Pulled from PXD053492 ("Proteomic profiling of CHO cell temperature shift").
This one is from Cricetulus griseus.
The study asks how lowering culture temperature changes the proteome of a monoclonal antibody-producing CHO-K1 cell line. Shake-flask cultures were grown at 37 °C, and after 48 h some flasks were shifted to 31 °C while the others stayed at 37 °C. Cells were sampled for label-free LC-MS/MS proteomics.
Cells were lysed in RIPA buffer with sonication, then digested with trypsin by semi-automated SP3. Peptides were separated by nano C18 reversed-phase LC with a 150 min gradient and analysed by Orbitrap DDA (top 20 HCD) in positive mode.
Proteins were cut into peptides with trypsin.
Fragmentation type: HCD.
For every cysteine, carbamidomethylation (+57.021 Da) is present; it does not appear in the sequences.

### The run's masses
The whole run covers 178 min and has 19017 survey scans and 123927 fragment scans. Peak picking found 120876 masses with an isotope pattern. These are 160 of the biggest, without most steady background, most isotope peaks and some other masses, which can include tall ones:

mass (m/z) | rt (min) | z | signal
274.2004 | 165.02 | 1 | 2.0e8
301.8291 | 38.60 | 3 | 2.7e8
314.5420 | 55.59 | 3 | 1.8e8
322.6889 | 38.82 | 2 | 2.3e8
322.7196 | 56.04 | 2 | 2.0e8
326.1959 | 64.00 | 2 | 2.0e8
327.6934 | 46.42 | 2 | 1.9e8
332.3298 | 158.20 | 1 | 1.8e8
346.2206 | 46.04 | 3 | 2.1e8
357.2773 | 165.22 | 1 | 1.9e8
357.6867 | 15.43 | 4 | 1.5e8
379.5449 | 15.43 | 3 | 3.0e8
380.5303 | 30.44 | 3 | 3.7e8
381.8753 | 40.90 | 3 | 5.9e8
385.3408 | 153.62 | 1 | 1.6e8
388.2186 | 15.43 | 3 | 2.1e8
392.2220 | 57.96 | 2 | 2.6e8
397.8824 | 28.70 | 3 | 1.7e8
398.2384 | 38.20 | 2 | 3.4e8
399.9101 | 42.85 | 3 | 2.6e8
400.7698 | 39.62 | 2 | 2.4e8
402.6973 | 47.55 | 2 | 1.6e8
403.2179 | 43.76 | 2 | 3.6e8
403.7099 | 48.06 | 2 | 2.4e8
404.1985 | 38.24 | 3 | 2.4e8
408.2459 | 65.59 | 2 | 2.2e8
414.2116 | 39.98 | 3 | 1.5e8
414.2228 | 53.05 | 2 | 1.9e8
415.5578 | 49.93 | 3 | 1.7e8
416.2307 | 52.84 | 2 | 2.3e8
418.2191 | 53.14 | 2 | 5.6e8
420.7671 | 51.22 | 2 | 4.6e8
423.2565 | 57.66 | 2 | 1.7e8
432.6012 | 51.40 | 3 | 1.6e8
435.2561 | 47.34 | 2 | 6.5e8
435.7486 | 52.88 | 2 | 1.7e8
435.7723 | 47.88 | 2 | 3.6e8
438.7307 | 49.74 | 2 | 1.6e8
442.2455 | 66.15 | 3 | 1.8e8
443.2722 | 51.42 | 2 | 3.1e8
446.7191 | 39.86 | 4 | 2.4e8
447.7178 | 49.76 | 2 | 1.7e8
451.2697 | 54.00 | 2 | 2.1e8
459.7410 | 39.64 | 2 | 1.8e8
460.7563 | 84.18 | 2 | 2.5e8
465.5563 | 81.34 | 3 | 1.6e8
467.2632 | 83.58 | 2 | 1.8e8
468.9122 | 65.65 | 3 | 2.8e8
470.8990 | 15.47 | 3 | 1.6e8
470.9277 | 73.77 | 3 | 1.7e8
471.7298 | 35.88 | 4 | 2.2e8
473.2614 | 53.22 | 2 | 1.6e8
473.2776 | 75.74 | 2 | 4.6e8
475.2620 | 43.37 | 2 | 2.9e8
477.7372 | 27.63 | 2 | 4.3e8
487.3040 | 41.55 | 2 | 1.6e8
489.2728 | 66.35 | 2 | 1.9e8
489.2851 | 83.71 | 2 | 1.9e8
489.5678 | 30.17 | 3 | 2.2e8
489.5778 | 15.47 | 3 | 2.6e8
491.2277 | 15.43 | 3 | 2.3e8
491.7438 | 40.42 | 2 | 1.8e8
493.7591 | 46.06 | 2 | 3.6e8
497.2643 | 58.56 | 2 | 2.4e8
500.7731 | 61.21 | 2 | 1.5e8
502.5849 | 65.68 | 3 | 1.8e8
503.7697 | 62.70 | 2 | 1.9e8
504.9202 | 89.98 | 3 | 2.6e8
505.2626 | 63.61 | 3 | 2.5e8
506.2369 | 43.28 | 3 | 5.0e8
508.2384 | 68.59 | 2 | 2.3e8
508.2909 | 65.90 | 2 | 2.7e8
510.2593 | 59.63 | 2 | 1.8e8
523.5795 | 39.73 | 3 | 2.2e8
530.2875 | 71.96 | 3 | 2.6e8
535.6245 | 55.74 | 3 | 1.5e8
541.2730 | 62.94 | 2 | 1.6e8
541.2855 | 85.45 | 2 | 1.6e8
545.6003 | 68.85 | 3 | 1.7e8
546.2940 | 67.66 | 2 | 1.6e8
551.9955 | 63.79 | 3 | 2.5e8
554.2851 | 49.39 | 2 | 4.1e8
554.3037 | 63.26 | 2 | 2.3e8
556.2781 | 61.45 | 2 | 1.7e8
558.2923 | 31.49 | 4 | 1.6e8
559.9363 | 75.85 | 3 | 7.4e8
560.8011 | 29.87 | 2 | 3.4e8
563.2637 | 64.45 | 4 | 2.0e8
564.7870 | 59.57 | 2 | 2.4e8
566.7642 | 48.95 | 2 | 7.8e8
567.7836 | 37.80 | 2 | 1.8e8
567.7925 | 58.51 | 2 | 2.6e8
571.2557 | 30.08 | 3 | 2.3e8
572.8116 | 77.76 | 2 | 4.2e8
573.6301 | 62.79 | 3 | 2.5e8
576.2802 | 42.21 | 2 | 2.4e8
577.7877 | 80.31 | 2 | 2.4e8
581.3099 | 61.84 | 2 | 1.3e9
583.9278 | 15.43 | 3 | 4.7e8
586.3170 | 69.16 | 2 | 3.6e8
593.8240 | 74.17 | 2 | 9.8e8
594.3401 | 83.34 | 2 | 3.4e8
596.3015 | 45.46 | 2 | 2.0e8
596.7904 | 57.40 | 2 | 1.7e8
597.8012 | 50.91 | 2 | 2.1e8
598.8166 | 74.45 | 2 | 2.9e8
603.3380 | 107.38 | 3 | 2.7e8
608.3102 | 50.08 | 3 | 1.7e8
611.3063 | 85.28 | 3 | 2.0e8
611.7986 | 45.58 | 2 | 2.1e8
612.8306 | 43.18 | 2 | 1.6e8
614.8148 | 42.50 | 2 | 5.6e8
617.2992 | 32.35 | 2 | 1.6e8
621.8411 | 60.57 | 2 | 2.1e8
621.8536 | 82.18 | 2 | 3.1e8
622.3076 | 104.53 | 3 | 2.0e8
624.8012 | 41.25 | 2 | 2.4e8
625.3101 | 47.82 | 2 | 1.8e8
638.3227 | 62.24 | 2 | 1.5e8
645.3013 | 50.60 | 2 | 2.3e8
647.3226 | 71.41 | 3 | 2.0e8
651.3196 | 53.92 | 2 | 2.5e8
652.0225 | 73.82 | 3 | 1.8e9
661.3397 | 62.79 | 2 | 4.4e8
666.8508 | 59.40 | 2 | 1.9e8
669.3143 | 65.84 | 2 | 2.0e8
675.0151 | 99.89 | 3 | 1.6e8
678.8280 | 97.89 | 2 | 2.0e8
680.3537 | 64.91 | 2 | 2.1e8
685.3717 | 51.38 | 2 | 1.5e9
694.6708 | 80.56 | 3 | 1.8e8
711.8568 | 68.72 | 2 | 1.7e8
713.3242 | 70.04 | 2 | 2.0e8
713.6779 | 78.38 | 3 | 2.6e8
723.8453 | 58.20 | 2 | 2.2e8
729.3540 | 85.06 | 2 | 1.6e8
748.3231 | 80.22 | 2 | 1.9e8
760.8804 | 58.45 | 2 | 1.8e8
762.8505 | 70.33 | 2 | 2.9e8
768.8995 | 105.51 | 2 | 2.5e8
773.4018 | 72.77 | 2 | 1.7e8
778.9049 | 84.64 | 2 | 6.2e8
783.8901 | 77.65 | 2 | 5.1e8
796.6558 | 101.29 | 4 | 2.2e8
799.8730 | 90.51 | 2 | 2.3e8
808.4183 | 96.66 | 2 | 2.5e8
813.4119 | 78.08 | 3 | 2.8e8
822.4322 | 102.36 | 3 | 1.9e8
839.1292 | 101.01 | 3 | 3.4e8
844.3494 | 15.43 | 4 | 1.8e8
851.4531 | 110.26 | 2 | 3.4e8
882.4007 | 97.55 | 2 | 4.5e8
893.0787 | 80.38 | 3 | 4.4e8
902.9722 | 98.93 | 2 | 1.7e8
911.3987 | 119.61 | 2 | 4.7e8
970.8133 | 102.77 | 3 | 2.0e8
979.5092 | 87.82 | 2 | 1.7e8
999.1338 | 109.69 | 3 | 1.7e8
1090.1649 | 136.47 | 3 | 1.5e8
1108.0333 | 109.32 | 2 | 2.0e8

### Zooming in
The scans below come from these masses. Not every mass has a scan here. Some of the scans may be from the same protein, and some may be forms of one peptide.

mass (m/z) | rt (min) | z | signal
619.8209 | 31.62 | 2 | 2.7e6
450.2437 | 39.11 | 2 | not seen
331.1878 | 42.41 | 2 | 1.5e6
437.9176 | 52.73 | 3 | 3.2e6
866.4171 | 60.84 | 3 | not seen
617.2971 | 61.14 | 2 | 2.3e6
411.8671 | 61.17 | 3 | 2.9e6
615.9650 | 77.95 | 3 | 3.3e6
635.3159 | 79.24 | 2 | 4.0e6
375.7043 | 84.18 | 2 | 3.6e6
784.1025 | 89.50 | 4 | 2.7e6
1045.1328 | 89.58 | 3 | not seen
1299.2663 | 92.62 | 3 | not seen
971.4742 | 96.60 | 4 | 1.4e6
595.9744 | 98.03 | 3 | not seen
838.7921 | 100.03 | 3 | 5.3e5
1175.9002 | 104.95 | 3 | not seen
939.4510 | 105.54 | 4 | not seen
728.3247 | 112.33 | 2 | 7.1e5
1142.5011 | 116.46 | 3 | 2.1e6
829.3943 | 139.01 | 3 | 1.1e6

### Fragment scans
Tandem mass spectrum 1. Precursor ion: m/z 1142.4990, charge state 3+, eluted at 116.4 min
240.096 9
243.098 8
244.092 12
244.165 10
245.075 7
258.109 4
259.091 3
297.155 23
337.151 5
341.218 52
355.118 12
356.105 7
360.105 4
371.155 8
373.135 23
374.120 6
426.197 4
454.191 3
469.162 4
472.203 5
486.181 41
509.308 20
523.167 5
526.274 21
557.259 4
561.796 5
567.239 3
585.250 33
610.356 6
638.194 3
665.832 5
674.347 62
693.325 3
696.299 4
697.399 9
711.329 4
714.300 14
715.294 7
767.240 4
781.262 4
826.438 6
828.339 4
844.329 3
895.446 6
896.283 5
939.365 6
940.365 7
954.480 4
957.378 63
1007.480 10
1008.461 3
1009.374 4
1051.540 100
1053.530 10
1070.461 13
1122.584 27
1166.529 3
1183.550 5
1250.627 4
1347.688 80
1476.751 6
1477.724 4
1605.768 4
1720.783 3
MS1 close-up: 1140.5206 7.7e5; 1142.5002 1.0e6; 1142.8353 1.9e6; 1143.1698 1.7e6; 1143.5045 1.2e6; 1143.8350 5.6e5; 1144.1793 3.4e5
Candidate sequences:
* [Acetyl]-AEQDVENELLDYDEDEEPQAPQESTPAPPK (confidence 99%)
Source protein: RNA helicase (H671_3g9859, A0A061IEQ4)
Peak annotations: {"int EQ-H2O": 240.096, "b2": 243.098, "int QD": 244.092, "y2": 244.165, "int DE": 245.075, "int EQ": 258.109, "int EE": 259.091, "int PQA": 297.155, "y3": 341.218, "int DED": 360.105, "b3": 371.155, "int EQD": 373.135, "int EDE": 374.120, "int EPQA": 426.197, "b4-NH3": 469.162, "int EQDV": 472.203, "b4": 486.181, "y5": 509.308, "int DYDE": 523.167, "y10++": 526.274, "a5": 557.259, "y11++": 561.796, "b5-H2O": 567.239, "b5": 585.250, "y6": 610.356, "y13-NH3++": 665.832, "y13++": 674.347, "b6": 714.300, "y8": 826.438, "b7": 828.339, "b8-H2O": 939.365, "b8-NH3": 940.365, "y9": 954.480, "b8": 957.378, "y10": 1051.540, "b9": 1070.461, "y11": 1122.584, "b10-NH3": 1166.529, "b10": 1183.550, "y12": 1250.627, "y13": 1347.688, "y14": 1476.751, "y15": 1605.768, "y16": 1720.783}

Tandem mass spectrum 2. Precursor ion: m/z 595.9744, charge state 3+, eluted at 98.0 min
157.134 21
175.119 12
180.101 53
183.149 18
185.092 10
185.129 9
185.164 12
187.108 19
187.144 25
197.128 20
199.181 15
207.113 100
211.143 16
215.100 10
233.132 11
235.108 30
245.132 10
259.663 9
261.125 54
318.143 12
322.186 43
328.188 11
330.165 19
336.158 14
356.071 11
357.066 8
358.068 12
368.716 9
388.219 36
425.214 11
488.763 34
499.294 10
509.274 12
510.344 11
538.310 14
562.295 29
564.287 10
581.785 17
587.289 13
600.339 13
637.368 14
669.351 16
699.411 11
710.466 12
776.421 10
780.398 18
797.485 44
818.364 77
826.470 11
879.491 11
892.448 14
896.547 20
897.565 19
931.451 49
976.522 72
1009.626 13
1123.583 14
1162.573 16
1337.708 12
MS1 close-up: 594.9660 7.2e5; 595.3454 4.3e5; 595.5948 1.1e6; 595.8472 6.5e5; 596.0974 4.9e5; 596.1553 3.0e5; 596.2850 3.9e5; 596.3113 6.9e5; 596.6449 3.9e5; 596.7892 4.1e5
Candidate sequences:
* SFTIDVFPVTNKDFR (confidence 99%)
Source protein: T-complex protein 1 subunit zeta (H671_4g12862, A0A061I221)
Peak annotations: {"y1": 175.119, "a2": 207.113, "b2": 235.108, "b3-H2O": 318.143, "y2": 322.186, "int IDV": 328.188, "int TID": 330.165, "b3": 336.158, "y8++": 488.763, "y9++": 562.295, "y11++": 669.351, "y13++": 776.421, "y6": 780.398, "y8": 976.522, "y9": 1123.583, "y11": 1337.708}

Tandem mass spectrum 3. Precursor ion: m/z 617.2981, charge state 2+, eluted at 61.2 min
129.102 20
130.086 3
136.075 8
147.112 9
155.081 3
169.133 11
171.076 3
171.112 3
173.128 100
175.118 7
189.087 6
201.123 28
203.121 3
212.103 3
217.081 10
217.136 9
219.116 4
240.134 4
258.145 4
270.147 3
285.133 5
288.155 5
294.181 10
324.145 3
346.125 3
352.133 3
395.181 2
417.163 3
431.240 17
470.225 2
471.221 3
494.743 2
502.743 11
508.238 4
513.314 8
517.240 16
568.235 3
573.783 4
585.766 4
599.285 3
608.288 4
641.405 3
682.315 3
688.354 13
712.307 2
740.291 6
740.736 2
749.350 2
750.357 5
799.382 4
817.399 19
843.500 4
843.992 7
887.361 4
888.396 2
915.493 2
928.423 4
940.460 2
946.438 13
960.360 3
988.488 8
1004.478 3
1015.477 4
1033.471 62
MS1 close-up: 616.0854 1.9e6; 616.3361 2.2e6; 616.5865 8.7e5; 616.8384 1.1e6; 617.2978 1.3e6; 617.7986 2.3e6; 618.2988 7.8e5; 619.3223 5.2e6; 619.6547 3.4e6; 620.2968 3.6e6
Candidate sequences:
* SLSEEAWHFK (confidence 99%)
Source protein: Neural cell adhesion molecule 1 (Ncam1, A0A9J7JFY5)
Peak annotations: {"y1-H2O": 129.102, "y1-NH3": 130.086, "y1": 147.112, "a2": 173.128, "int SE-CO": 189.087, "b2": 201.123, "int SE": 217.081, "b3-H2O": 270.147, "int HF": 285.133, "b3": 288.155, "y2": 294.181, "int WH": 324.145, "int SEE": 346.125, "int AWH": 395.181, "int SEEA": 417.163, "y3": 431.240, "y8-H2O++": 508.238, "y8++": 517.240, "y9++": 573.783, "prec-H2O++": 608.288, "y5": 688.354, "y6-H2O": 799.382, "y6": 817.399, "y7-H2O": 928.423, "y7": 946.438, "y8": 1033.471}

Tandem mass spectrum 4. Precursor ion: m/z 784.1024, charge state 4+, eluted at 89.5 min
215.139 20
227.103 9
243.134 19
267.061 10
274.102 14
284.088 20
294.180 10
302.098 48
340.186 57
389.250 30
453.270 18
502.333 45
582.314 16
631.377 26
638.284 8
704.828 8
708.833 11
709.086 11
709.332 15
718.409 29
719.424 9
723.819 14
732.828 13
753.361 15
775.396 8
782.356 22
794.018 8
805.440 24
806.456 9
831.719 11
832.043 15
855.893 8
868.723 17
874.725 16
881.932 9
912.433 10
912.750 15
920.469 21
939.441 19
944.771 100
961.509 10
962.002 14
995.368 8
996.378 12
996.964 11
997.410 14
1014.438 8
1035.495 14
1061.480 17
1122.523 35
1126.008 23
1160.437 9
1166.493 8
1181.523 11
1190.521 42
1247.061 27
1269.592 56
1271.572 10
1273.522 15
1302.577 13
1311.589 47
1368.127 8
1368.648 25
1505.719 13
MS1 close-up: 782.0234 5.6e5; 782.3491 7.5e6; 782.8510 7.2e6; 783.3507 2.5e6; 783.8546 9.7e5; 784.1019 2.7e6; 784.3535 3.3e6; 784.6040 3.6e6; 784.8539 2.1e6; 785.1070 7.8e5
Candidate sequences:
* DGEPIEIEEEDDEKHVFSDDSSELTIR (confidence 99%)
Source protein: Neural cell adhesion molecule 1 (Ncam1, A0A9J7JFY5)
Peak annotations: {"int LT": 215.139, "int EP": 227.103, "int IE": 243.134, "a3": 274.102, "b3-H2O": 284.088, "b3": 302.098, "int EPI": 340.186, "y3": 389.250, "int PIEI": 453.270, "y4": 502.333, "int PIEIE": 582.314, "y5": 631.377, "y24++++": 708.833, "y24++++ 13C": 709.086, "y24++++ 13C2": 709.332, "y6": 718.409, "y13++": 753.361, "y20+++": 794.018, "y7": 805.440, "y21+++": 831.719, "y22+++": 874.725, "y15++": 881.932, "y8": 920.469, "y16++": 939.441, "y24+++": 944.771, "y17++": 996.964, "y9": 1035.495, "y18++": 1061.480, "y10": 1122.523, "y19++": 1126.008, "y20-H2O++": 1181.523, "y20++": 1190.521, "y21++": 1247.061, "y11": 1269.592, "y22-H2O++": 1302.577, "y22++": 1311.589, "y23++": 1368.127, "y12": 1368.648, "y13": 1505.719}

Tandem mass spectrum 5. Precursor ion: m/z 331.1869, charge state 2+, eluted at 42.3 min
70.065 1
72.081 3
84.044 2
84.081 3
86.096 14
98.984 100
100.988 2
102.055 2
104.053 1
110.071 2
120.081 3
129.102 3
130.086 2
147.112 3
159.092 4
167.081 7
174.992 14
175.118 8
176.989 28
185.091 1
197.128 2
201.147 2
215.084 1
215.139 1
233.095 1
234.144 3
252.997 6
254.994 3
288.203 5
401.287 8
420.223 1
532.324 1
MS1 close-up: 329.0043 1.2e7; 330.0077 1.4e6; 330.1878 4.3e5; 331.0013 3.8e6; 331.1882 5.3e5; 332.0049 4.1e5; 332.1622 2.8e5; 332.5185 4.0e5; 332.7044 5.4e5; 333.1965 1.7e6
Candidate sequences: no confident match

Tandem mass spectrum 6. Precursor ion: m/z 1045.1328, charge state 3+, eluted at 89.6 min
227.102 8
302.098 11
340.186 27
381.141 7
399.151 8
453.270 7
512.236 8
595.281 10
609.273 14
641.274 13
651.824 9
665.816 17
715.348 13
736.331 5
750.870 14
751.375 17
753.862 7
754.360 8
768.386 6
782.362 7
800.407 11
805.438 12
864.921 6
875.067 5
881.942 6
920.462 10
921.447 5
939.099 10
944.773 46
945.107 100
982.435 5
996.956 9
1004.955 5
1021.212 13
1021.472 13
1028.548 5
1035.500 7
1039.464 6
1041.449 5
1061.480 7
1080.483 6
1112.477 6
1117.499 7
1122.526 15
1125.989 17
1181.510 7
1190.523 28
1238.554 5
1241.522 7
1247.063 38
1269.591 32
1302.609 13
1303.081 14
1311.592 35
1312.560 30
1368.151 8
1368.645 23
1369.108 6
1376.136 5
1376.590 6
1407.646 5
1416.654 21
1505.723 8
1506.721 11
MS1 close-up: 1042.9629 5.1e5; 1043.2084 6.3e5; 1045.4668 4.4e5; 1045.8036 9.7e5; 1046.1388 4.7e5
The same neutral mass as scan 4, in a different charge state and at about the same time. The peaks in common include that scan's y15++, y17++, y18++, y19++, y20++, y21++, y22++ and y24+++.
Candidate sequences:
* DGEPIEIEEEDDEKHVFSDDSSELTIR (confidence 99%)
Source protein: Neural cell adhesion molecule 1 (Ncam1, A0A9J7JFY5)
Peak annotations: {"int EP": 227.102, "b3": 302.098, "int EPI": 340.186, "b4-H2O": 381.141, "b4": 399.151, "int PIEI": 453.270, "b5": 512.236, "b6": 641.274, "b7": 754.360, "y7": 805.438, "y15++": 881.942, "y8": 920.462, "y24+++": 944.773, "y24+++ 13C": 945.107, "y17++": 996.956, "y9": 1035.500, "prec-NH3+++": 1039.464, "b18-NH3++": 1041.449, "y18++": 1061.480, "y19-NH3++": 1117.499, "y10": 1122.526, "y19++": 1125.989, "y20-H2O++": 1181.510, "y20++": 1190.523, "y21-NH3++": 1238.554, "y21++": 1247.063, "y11": 1269.591, "y22-NH3++": 1303.081, "y22++": 1311.592, "y12": 1368.645, "y24-H2O++": 1407.646, "y24++": 1416.654, "y13": 1505.723, "y13 13C": 1506.721}

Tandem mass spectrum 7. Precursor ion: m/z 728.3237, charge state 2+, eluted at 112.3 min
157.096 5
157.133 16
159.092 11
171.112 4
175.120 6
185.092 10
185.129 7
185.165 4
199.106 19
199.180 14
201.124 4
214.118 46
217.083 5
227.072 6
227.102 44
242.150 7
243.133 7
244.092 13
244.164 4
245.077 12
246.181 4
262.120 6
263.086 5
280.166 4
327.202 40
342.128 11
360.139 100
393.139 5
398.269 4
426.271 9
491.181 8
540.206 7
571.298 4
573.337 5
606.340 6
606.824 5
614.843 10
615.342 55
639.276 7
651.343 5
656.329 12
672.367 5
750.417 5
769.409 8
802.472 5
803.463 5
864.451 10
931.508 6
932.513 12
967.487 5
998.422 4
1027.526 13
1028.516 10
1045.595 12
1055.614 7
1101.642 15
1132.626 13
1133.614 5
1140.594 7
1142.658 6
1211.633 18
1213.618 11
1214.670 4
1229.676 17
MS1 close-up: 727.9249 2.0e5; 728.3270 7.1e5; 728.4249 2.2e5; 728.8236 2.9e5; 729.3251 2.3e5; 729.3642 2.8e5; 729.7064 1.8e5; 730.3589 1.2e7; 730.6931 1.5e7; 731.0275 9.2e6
Candidate sequences:
* VNIVFNYDMPED (confidence 99%)
Source protein: RNA helicase (H671_3g9859, A0A061IEQ4)
Peak annotations: {"b2": 214.118, "y2-H2O": 245.077, "y2": 263.086, "b3": 327.202, "y3-H2O": 342.128, "y3": 360.139, "int NYD": 393.139, "b4": 426.271, "y4": 491.181, "int FNYD": 540.206, "b5": 573.337}

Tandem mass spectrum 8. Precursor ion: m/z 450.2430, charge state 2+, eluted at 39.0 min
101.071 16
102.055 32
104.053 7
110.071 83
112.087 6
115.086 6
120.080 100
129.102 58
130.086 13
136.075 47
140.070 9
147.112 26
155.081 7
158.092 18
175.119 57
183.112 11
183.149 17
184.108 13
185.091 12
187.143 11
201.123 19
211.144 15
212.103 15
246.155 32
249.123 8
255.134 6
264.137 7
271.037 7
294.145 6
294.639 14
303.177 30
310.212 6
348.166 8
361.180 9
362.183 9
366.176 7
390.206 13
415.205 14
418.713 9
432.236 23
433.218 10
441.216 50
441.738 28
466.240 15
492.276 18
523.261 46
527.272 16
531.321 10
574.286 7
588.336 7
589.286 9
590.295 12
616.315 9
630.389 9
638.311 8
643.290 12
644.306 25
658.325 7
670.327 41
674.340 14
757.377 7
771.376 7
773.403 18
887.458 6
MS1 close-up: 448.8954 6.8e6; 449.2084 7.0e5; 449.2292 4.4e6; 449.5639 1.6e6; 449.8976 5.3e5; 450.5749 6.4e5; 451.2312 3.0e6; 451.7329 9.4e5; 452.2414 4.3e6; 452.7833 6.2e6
Candidate sequences:
* TAGNPRGAR (confidence 50%)
* KLMHSQR (confidence 15%)
Source protein: Neuronal acetylcholine receptor subunit beta-4 (Chrnb4, G3H0C5), if the peptide is right
Peak annotations under the best match: {"immonium R-NH3": 112.087, "b2-H2O": 155.081, "y1-NH3": 158.092, "y1": 175.119, "b3-H2O": 212.103, "y2": 246.155, "y3": 303.177, "b5": 441.216, "prec-NH3++": 441.738}

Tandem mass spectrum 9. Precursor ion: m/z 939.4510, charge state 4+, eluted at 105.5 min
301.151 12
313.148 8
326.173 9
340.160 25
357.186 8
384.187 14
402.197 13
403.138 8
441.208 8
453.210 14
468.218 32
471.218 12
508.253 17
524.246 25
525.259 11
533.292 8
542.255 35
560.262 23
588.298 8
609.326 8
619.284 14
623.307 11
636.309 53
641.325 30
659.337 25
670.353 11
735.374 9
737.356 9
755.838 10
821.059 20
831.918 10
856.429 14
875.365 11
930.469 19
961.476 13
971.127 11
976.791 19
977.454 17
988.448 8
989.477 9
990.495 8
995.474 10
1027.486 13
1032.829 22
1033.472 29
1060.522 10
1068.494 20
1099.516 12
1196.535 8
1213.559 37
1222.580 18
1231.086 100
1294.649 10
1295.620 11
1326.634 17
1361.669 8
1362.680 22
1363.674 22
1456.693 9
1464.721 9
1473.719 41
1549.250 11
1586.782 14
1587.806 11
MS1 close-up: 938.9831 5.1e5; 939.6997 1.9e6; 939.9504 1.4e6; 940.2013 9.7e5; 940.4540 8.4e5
Candidate sequences:
* SAAATSAVPAPNQQPEVFCNQIFINNEWHDAISK (confidence 90%)
Source protein: aldehyde dehydrogenase (NAD(+)) (Aldh2, A0A3L7HPN8)
Peak annotations: {"b4": 301.151, "int PEV": 326.173, "int PNQ": 340.160, "b5-H2O": 384.187, "b5": 402.197, "int CNQ": 403.138, "int PNQQ": 468.218, "b6-H2O": 471.218, "int PAPNQ": 508.253, "y5": 533.292, "b7-H2O": 542.255, "b7": 560.262, "int PAPNQQ": 636.309, "b8-H2O": 641.325, "b8": 659.337, "y6": 670.353, "y12++": 737.356, "y20+++": 821.059, "y7": 856.429, "y24+++": 976.791, "y26+++": 1032.829, "y17++": 1068.494, "y9": 1099.516, "y10-NH3": 1196.535, "y10": 1213.559, "y20-NH3++": 1222.580, "y20++": 1231.086, "b14": 1294.649, "y11": 1326.634, "y12-NH3": 1456.693, "y12": 1473.719, "y13": 1586.782}

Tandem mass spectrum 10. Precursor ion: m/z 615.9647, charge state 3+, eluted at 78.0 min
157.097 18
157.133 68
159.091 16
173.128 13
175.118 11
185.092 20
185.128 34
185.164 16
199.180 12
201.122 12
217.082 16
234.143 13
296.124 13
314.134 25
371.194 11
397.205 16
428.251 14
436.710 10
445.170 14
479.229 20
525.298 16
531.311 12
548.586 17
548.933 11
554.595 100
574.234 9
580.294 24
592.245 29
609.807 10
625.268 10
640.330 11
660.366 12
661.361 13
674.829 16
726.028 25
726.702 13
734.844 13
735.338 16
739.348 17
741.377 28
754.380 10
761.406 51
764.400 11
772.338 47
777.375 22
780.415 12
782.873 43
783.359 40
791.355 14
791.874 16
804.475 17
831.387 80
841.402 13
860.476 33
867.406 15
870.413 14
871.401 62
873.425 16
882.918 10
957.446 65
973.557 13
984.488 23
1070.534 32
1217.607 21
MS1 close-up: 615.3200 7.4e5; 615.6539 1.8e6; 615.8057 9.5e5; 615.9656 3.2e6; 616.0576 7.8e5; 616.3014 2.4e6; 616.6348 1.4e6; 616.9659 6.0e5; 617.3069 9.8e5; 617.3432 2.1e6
Candidate sequences:
* IAPSEMFLSETDKYSK (confidence 99%)
Source protein: Cysteine--tRNA ligase, cytoplasmic (Cars1, A0A8C2MNF9)
Peak annotations: {"a2": 157.133, "b2": 185.128, "y2": 234.143, "int PSE-H2O": 296.124, "int PSE": 314.134, "y6++": 371.194, "y3": 397.205, "y8++": 479.229, "y4": 525.298, "y14+++": 554.595, "int PSEMF": 592.245, "y5": 640.330, "y11++": 674.829, "y12++": 739.348, "y6": 741.377, "y13++": 782.873, "y14++": 831.387, "b15-H2O++": 841.402, "y7": 870.413, "y8": 957.446, "y9": 1070.534, "y10": 1217.607}
Another precursor seems to contribute: NSSHAGAFVIVTEEAIAK (3+, m/z 615.32): y5 531.311, b7 625.268, y7 761.406, b8 772.338, y8 860.476, b9 871.401, y9 973.557, b10 984.488

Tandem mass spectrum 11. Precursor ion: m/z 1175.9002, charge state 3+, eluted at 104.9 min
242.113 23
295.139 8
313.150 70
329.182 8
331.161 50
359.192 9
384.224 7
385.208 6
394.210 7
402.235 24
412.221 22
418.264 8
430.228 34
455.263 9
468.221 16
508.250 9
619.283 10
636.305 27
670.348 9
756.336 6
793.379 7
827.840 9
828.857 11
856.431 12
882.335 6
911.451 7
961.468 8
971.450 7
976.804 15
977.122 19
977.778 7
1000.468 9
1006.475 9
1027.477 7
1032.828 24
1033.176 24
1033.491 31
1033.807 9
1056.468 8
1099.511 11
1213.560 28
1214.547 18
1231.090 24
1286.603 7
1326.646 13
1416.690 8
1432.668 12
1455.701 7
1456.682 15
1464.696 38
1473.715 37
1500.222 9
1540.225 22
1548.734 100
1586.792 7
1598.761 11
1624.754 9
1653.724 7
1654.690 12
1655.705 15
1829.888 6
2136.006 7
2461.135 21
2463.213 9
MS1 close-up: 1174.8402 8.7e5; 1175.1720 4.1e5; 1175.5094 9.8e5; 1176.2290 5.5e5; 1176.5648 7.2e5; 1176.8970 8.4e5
Relative to scan 9, the neutral mass is about 229.10 Da lighter. The peaks in common include that scan's y6, y7, y9, y10, y11, y12, y13 and y20++. Moved by the same mass: scan 9's b7 to 331.161 (b4 here).
Candidate sequences:
* ATSAVPAPNQQPEVFCNQIFINNEWHDAISK (confidence 90%)
Source protein: aldehyde dehydrogenase (NAD(+)) (Aldh2, A0A3L7HPN8)
Peak annotations: {"b3-H2O": 242.113, "b4-H2O": 313.150, "b4": 331.161, "int TSAV": 359.192, "a5": 402.235, "b5-H2O": 412.221, "y4": 418.264, "b5": 430.228, "int PNQQ": 468.221, "int PAPNQ": 508.250, "int PAPNQQ": 636.305, "y6": 670.348, "y7": 856.431, "y9": 1099.511, "y10": 1213.560, "y20++": 1231.090, "y21-NH3++": 1286.603, "y11": 1326.646, "y12-H2O": 1455.701, "y12-NH3": 1456.682, "y24++": 1464.696, "y12": 1473.715, "y25++": 1500.222, "y26-NH3++": 1540.225, "y26++": 1548.734, "y13": 1586.792, "y28-H2O++": 1624.754, "y17": 2136.006, "y20": 2461.135}

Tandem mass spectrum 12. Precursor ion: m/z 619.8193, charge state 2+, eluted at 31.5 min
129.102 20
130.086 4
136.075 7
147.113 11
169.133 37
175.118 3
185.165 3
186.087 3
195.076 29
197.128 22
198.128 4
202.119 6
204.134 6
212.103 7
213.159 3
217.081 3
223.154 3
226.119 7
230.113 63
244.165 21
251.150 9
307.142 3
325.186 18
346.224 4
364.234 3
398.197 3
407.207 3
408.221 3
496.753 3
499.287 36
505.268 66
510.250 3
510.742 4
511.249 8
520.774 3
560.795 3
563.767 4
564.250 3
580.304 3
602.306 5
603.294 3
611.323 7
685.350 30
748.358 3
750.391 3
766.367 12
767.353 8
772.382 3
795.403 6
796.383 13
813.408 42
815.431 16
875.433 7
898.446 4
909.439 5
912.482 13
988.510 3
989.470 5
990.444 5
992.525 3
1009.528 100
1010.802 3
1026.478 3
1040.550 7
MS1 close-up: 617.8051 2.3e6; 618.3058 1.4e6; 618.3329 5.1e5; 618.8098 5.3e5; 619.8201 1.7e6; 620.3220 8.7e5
Candidate sequences:
* TQPVQGEPSAPK (confidence 99%)
Source protein: Neural cell adhesion molecule 1 (Ncam1, A0A9J7JFY5)
Peak annotations: {"y1-H2O": 129.102, "y1-NH3": 130.086, "y1": 147.113, "int PV-CO": 169.133, "int QG": 186.087, "int PV": 197.128, "a2": 202.119, "b2-H2O": 212.103, "int QP": 226.119, "b2": 230.113, "y2": 244.165, "int QPV": 325.186, "y8++": 407.207, "b4-H2O": 408.221, "y10-NH3++": 496.753, "y5": 499.287, "y10++": 505.268, "int PVQGE": 511.249, "y7": 685.350, "y8-H2O": 795.403, "y8-NH3": 796.383, "y8": 813.408, "y9": 912.482, "y10": 1009.528}

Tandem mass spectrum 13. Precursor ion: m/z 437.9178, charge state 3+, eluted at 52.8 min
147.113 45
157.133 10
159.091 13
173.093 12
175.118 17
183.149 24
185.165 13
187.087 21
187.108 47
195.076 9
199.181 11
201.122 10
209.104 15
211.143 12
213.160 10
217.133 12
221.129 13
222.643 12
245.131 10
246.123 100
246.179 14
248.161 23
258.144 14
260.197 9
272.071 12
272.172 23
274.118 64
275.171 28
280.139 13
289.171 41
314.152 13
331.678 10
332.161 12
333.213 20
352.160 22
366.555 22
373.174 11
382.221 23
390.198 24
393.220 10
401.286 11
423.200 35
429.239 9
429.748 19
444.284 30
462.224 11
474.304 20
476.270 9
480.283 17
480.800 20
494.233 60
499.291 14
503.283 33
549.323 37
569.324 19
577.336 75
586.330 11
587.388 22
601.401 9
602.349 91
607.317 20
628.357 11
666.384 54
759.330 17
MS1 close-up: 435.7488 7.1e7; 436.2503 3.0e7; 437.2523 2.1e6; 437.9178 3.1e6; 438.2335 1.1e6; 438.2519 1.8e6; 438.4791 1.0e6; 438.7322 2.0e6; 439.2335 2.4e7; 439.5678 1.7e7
Candidate sequences:
* DVHAALKPFSVK (confidence 99%)
Source protein: Cysteine--tRNA ligase, cytoplasmic (Cars1, A0A8C2MNF9)
Peak annotations: {"y1": 147.113, "a2": 187.108, "y2": 246.179, "int HAA": 280.139, "y5++": 289.171, "int PFS-H2O": 314.152, "int PFS": 332.161, "y3": 333.213, "b3": 352.160, "y10+++": 366.555, "b4": 423.200, "y4": 480.283, "y9++": 480.800, "b5": 494.233, "y10++": 549.323, "y5": 577.336, "b6": 607.317}

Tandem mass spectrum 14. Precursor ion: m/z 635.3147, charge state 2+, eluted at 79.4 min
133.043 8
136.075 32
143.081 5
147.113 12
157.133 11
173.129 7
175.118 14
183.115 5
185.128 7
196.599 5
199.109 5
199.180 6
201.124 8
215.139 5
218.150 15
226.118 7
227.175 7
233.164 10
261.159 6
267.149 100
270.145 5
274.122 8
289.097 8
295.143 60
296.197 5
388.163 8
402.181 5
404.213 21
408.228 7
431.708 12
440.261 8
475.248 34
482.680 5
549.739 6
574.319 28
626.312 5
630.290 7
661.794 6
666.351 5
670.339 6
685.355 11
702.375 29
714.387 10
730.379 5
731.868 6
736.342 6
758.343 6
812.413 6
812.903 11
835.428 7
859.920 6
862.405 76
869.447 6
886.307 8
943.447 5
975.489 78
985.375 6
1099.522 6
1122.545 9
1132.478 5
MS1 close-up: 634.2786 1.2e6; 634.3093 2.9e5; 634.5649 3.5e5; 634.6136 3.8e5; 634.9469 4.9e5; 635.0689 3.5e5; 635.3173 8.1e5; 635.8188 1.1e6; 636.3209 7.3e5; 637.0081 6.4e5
Candidate sequences:
* FFLCQVAGEAK (confidence 99%)
Source protein: Neural cell adhesion molecule 1 (Ncam1, A0A9J7JFY5)
Peak annotations: {"immonium C(cam)": 133.043, "y1": 147.113, "y2-NH3": 201.124, "y2": 218.150, "int FL-CO": 233.164, "int FL": 261.159, "a2": 267.149, "int LC": 274.122, "int CQ": 289.097, "b2": 295.143, "int CQV": 388.163, "int LCQ": 402.181, "y4": 404.213, "b3": 408.228, "y8++": 431.708, "y5": 475.248, "y6": 574.319, "prec-H2O++": 626.312, "y7-NH3": 685.355, "y7": 702.375, "y8": 862.405, "y9": 975.489, "y10": 1122.545}

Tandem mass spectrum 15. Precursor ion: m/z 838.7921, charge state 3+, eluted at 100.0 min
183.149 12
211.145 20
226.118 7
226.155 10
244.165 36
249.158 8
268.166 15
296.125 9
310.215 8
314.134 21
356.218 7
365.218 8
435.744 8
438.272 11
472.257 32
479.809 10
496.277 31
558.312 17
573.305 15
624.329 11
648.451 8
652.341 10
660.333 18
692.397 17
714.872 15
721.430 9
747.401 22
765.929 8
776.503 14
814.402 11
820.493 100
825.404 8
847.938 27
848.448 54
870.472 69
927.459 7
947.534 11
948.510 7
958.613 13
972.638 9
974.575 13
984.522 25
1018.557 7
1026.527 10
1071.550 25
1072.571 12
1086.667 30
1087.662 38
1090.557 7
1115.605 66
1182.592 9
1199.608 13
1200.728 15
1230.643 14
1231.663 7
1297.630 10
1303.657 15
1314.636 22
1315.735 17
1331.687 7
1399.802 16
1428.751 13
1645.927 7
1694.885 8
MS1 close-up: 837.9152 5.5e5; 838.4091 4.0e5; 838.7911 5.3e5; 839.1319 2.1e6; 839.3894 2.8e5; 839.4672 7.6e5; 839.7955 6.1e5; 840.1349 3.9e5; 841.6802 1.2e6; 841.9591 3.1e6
Candidate sequences:
* KPPSTPLVPGLLDQSNPLSTPMPK (confidence 99%)
Source protein: General transcription factor 3C polypeptide 2 (I79_002580, G3GXT7)
Peak annotations: {"int PL-CO": 183.149, "int PL": 211.145, "b2": 226.155, "y2": 244.165, "int PGL": 268.166, "int PLV": 310.215, "y8++": 435.744, "y4": 472.257, "int PSTPL": 496.277, "y5": 573.305, "y6": 660.333, "b7": 721.430, "b15++": 765.929, "b8": 820.493, "y16++": 847.938, "y8": 870.472, "b10": 974.575, "y9": 984.522, "y10": 1071.550, "b11": 1087.662, "y11-NH3": 1182.592, "y11": 1199.608, "b12": 1200.728, "y12-NH3": 1297.630, "y12": 1314.636, "y16": 1694.885}
Another precursor seems to contribute: GAPLVKPLPVNPTDPAVTGPDIFAK (3+, m/z 838.80): b3 226.118, y3 365.218, b5 438.272, y7 747.401, b8 776.503, y8 848.448, y10 1018.557, b11 1086.667, y11 1115.605, y12 1230.643, y13 1331.687, b14 1399.802

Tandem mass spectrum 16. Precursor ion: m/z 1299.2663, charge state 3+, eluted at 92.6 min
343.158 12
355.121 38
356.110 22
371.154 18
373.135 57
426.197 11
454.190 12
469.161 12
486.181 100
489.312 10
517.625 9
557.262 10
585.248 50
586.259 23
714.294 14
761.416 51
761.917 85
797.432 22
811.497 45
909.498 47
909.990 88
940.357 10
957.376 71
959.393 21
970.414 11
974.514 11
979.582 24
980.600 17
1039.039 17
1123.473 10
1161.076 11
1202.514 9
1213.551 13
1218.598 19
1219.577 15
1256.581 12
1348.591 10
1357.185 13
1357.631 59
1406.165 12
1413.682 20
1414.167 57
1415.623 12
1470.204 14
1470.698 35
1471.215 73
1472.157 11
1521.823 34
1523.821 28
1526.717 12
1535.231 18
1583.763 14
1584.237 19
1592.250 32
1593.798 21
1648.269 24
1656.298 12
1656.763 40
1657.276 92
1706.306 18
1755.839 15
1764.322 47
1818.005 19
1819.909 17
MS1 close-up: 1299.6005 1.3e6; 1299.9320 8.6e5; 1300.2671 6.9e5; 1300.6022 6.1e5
Relative to scan 1, this peptide measures about 470.30 Da heavier. The peaks in common include scan 1's b3, b4, b5, b6 and b8. Moved by the same mass, divided by the ion's charge: scan 1's y10 to 1521.823 (y14 here), y10++ to 761.416 (y14++ here), y13 to 1818.005 (y17 here), y13++ to 909.498 (y17++ here).
Candidate sequences:
* [Acetyl]-AEQDVENELLDYDEDEEPQAPQESTPAPPKKDVK (confidence 90%)
Source protein: RNA helicase (H671_3g9859, A0A061IEQ4)
Peak annotations: {"a3": 343.158, "b3": 371.154, "int EQD": 373.135, "int EPQA": 426.197, "b4-NH3": 469.161, "b4": 486.181, "y4": 489.312, "b5": 585.248, "b6": 714.294, "y14++": 761.416, "y14++ 13C": 761.917, "y7": 811.497, "y17++": 909.498, "b8-NH3": 940.357, "b8": 957.376, "y9": 979.582, "y24-NH3++": 1348.591, "y25++": 1413.682, "y26++": 1470.204, "y26++ 13C": 1470.698, "y14": 1521.823, "y29++": 1656.298, "y17": 1818.005}

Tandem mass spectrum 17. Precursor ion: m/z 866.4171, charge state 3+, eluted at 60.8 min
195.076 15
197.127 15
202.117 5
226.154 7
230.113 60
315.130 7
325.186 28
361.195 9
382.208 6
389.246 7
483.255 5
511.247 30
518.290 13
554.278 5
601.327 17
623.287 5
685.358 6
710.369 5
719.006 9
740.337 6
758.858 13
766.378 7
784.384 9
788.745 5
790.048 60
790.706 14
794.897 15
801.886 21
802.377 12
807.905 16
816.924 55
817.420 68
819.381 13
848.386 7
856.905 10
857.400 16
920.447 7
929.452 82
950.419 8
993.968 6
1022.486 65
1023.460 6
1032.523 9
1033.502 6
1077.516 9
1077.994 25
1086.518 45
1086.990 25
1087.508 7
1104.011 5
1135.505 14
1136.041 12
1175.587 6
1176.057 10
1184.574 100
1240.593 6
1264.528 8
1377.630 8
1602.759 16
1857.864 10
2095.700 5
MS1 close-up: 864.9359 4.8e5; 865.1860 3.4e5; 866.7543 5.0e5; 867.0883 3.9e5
Compared with scan 12, this peptide measures about 1358.61 Da heavier. The peaks in common include that scan's b2. Shifted by that mass, divided by the ion's charge: that scan's y2 to 1602.759 (y15 here), y8++ to 1086.518 (y21++ here), y10++ to 1184.574 (y23++ here).
Candidate sequences:
* TQPVQGEPSAPKLEGQMGEDGNSIK (confidence 99%)
Source protein: Neural cell adhesion molecule 1 (Ncam1, A0A9J7JFY5)
Peak annotations: {"int PV": 197.127, "a2": 202.117, "int PK": 226.154, "b2": 230.113, "int QGE": 315.130, "int QPV": 325.186, "int PVQG": 382.208, "int PVQGE": 511.247, "y5": 518.290, "y23+++": 790.048, "y15++": 801.886, "y8": 819.381, "y18-H2O++": 920.447, "y18++": 929.452, "y9": 950.419, "y19++": 993.968, "y20++": 1022.486, "y21-H2O++": 1077.516, "y21-NH3++": 1077.994, "y21++": 1086.518, "y11": 1135.505, "y22++": 1136.041, "y23-H2O++": 1175.587, "y23-NH3++": 1176.057, "y23++": 1184.574, "y12": 1264.528, "y13": 1377.630, "y15": 1602.759}

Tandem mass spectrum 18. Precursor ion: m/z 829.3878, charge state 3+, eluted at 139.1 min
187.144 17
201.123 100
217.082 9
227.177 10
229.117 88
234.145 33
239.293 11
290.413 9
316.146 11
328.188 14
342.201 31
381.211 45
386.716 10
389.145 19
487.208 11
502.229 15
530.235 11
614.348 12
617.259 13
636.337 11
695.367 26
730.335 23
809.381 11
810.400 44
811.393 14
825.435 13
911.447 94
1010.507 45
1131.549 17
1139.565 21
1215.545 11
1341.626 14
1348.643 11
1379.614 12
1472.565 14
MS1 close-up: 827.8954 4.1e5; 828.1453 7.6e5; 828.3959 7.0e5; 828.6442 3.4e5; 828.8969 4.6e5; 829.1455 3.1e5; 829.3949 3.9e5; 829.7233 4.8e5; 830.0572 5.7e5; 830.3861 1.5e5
Candidate sequences:
* DLLSDWLDSTGGSEVTDNSIFSK (confidence 90%)
Source protein: Cysteine--tRNA ligase, cytoplasmic (Cars1, A0A8C2MNF9)
Peak annotations: {"a2": 201.123, "int SE": 217.082, "b2": 229.117, "y2": 234.145, "b3": 342.201, "y3": 381.211, "int SDW": 389.145, "int LSDW": 502.229, "y6": 695.367, "b6": 730.335, "y7": 810.400, "y8": 911.447, "y9": 1010.507, "y10": 1139.565}

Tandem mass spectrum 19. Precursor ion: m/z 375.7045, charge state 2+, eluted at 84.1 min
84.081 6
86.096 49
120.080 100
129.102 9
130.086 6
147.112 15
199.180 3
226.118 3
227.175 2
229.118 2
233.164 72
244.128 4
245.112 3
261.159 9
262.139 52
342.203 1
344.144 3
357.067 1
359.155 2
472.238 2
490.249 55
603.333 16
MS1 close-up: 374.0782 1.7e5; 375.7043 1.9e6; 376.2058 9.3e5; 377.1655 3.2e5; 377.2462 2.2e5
Candidate sequences: not identified

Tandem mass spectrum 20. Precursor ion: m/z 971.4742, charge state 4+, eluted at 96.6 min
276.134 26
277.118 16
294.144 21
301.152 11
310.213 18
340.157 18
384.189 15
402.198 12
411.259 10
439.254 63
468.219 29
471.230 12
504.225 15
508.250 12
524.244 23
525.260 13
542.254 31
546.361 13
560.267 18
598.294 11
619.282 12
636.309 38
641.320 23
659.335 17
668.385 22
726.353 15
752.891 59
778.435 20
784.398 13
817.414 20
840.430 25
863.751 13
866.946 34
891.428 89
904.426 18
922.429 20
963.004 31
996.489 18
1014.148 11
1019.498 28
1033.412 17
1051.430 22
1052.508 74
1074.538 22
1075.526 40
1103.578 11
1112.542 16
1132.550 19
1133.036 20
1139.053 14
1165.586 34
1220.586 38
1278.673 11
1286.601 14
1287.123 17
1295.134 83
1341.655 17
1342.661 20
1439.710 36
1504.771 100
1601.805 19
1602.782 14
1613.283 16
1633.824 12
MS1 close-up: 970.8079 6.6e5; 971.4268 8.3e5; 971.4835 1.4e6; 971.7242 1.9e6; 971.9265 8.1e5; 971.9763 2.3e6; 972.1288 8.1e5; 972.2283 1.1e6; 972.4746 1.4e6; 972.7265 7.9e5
Compared with scan 9, the neutral mass is about 128.09 Da heavier. The peaks in common include that scan's b4, b5, b7 and b8. Shifted by that mass, divided by the ion's charge: that scan's y10 to 1341.655 (y11 here), y12 to 1601.805 (y13 here), y17++ to 1132.550 (y18++ here), y20++ to 1295.134 (y21++ here), y20+++ to 863.751 (y21+++ here).
Candidate sequences:
* SAAATSAVPAPNQQPEVFCNQIFINNEWHDAISKK (confidence 90%)
Source protein: aldehyde dehydrogenase (NAD(+)) (Aldh2, A0A3L7HPN8)
Peak annotations: {"b4": 301.152, "b5-H2O": 384.189, "b5": 402.198, "int PNQQ": 468.219, "int PAPNQ": 508.250, "b7-H2O": 542.254, "y5": 546.361, "b7": 560.267, "int PAPNQQ": 636.309, "b8-H2O": 641.320, "b8": 659.335, "y21+++": 863.751, "y25+++": 1019.498, "y27+++": 1075.526, "y18++": 1132.550, "y21++": 1295.134, "y11": 1341.655, "y11 13C": 1342.661, "y13": 1601.805, "b17-NH3": 1602.782}

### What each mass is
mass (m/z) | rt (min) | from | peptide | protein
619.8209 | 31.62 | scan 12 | TQPVQGEPSAPK | Ncam1
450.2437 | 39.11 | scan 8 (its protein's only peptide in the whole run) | TAGNPRGAR (only a guess) | Chrnb4, if the peptide is right (rests on one peptide)
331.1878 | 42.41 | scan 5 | unknown | -
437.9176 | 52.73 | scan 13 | DVHAALKPFSVK | Cars1
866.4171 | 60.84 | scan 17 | TQPVQGEPSAPKLEGQMGEDGNSIK | Ncam1
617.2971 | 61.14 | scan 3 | SLSEEAWHFK | Ncam1
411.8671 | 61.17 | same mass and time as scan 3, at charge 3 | SLSEEAWHFK | Ncam1
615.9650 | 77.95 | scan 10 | IAPSEMFLSETDKYSK | Cars1
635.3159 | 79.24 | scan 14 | FFLCQVAGEAK | Ncam1
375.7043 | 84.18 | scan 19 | unknown | -
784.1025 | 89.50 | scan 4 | DGEPIEIEEEDDEKHVFSDDSSELTIR | Ncam1
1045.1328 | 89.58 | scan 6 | DGEPIEIEEEDDEKHVFSDDSSELTIR | Ncam1
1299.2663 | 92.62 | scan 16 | [Acetyl]-AEQDVENELLDYDEDEEPQAPQESTPAPPKKDVK | RNA helicase (A0A061IEQ4)
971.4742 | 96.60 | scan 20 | SAAATSAVPAPNQQPEVFCNQIFINNEWHDAISKK | Aldh2
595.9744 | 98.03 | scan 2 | SFTIDVFPVTNKDFR | T-complex protein 1 subunit zeta (A0A061I221)
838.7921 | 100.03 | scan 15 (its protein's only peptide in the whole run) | KPPSTPLVPGLLDQSNPLSTPMPK | General transcription factor 3C polypeptide 2 (G3GXT7) (rests on one peptide)
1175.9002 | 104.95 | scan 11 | ATSAVPAPNQQPEVFCNQIFINNEWHDAISK | Aldh2
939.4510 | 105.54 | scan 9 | SAAATSAVPAPNQQPEVFCNQIFINNEWHDAISK | Aldh2
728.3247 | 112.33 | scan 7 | VNIVFNYDMPED | RNA helicase (A0A061IEQ4)
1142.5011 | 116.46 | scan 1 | [Acetyl]-AEQDVENELLDYDEDEEPQAPQESTPAPPK | RNA helicase (A0A061IEQ4)
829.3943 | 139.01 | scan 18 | DLLSDWLDSTGGSEVTDNSIFSK | Cars1

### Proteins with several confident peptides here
- Scans 1, 7 and 16: 3 peptides of RNA helicase (H671_3g9859, A0A061IEQ4). These scans cover residues 16-49 and 369-380 of its 441 residues.
- Scans 3, 4, 6, 12, 14 and 17: 5 peptides of Neural cell adhesion molecule 1 (Ncam1, A0A9J7JFY5). These scans cover residues 38-48, 250-276, 540-549 and 596-620 of its 850 residues.
- Scans 9, 11 and 20: 3 peptides of aldehyde dehydrogenase (NAD(+)) (Aldh2, A0A3L7HPN8). These scans cover residues 20-54 of its 519 residues.
- Scans 10, 13 and 18: 3 peptides of Cysteine--tRNA ligase, cytoplasmic (Cars1, A0A8C2MNF9). These scans cover residues 211-222, 275-297 and 768-783 of its 831 residues.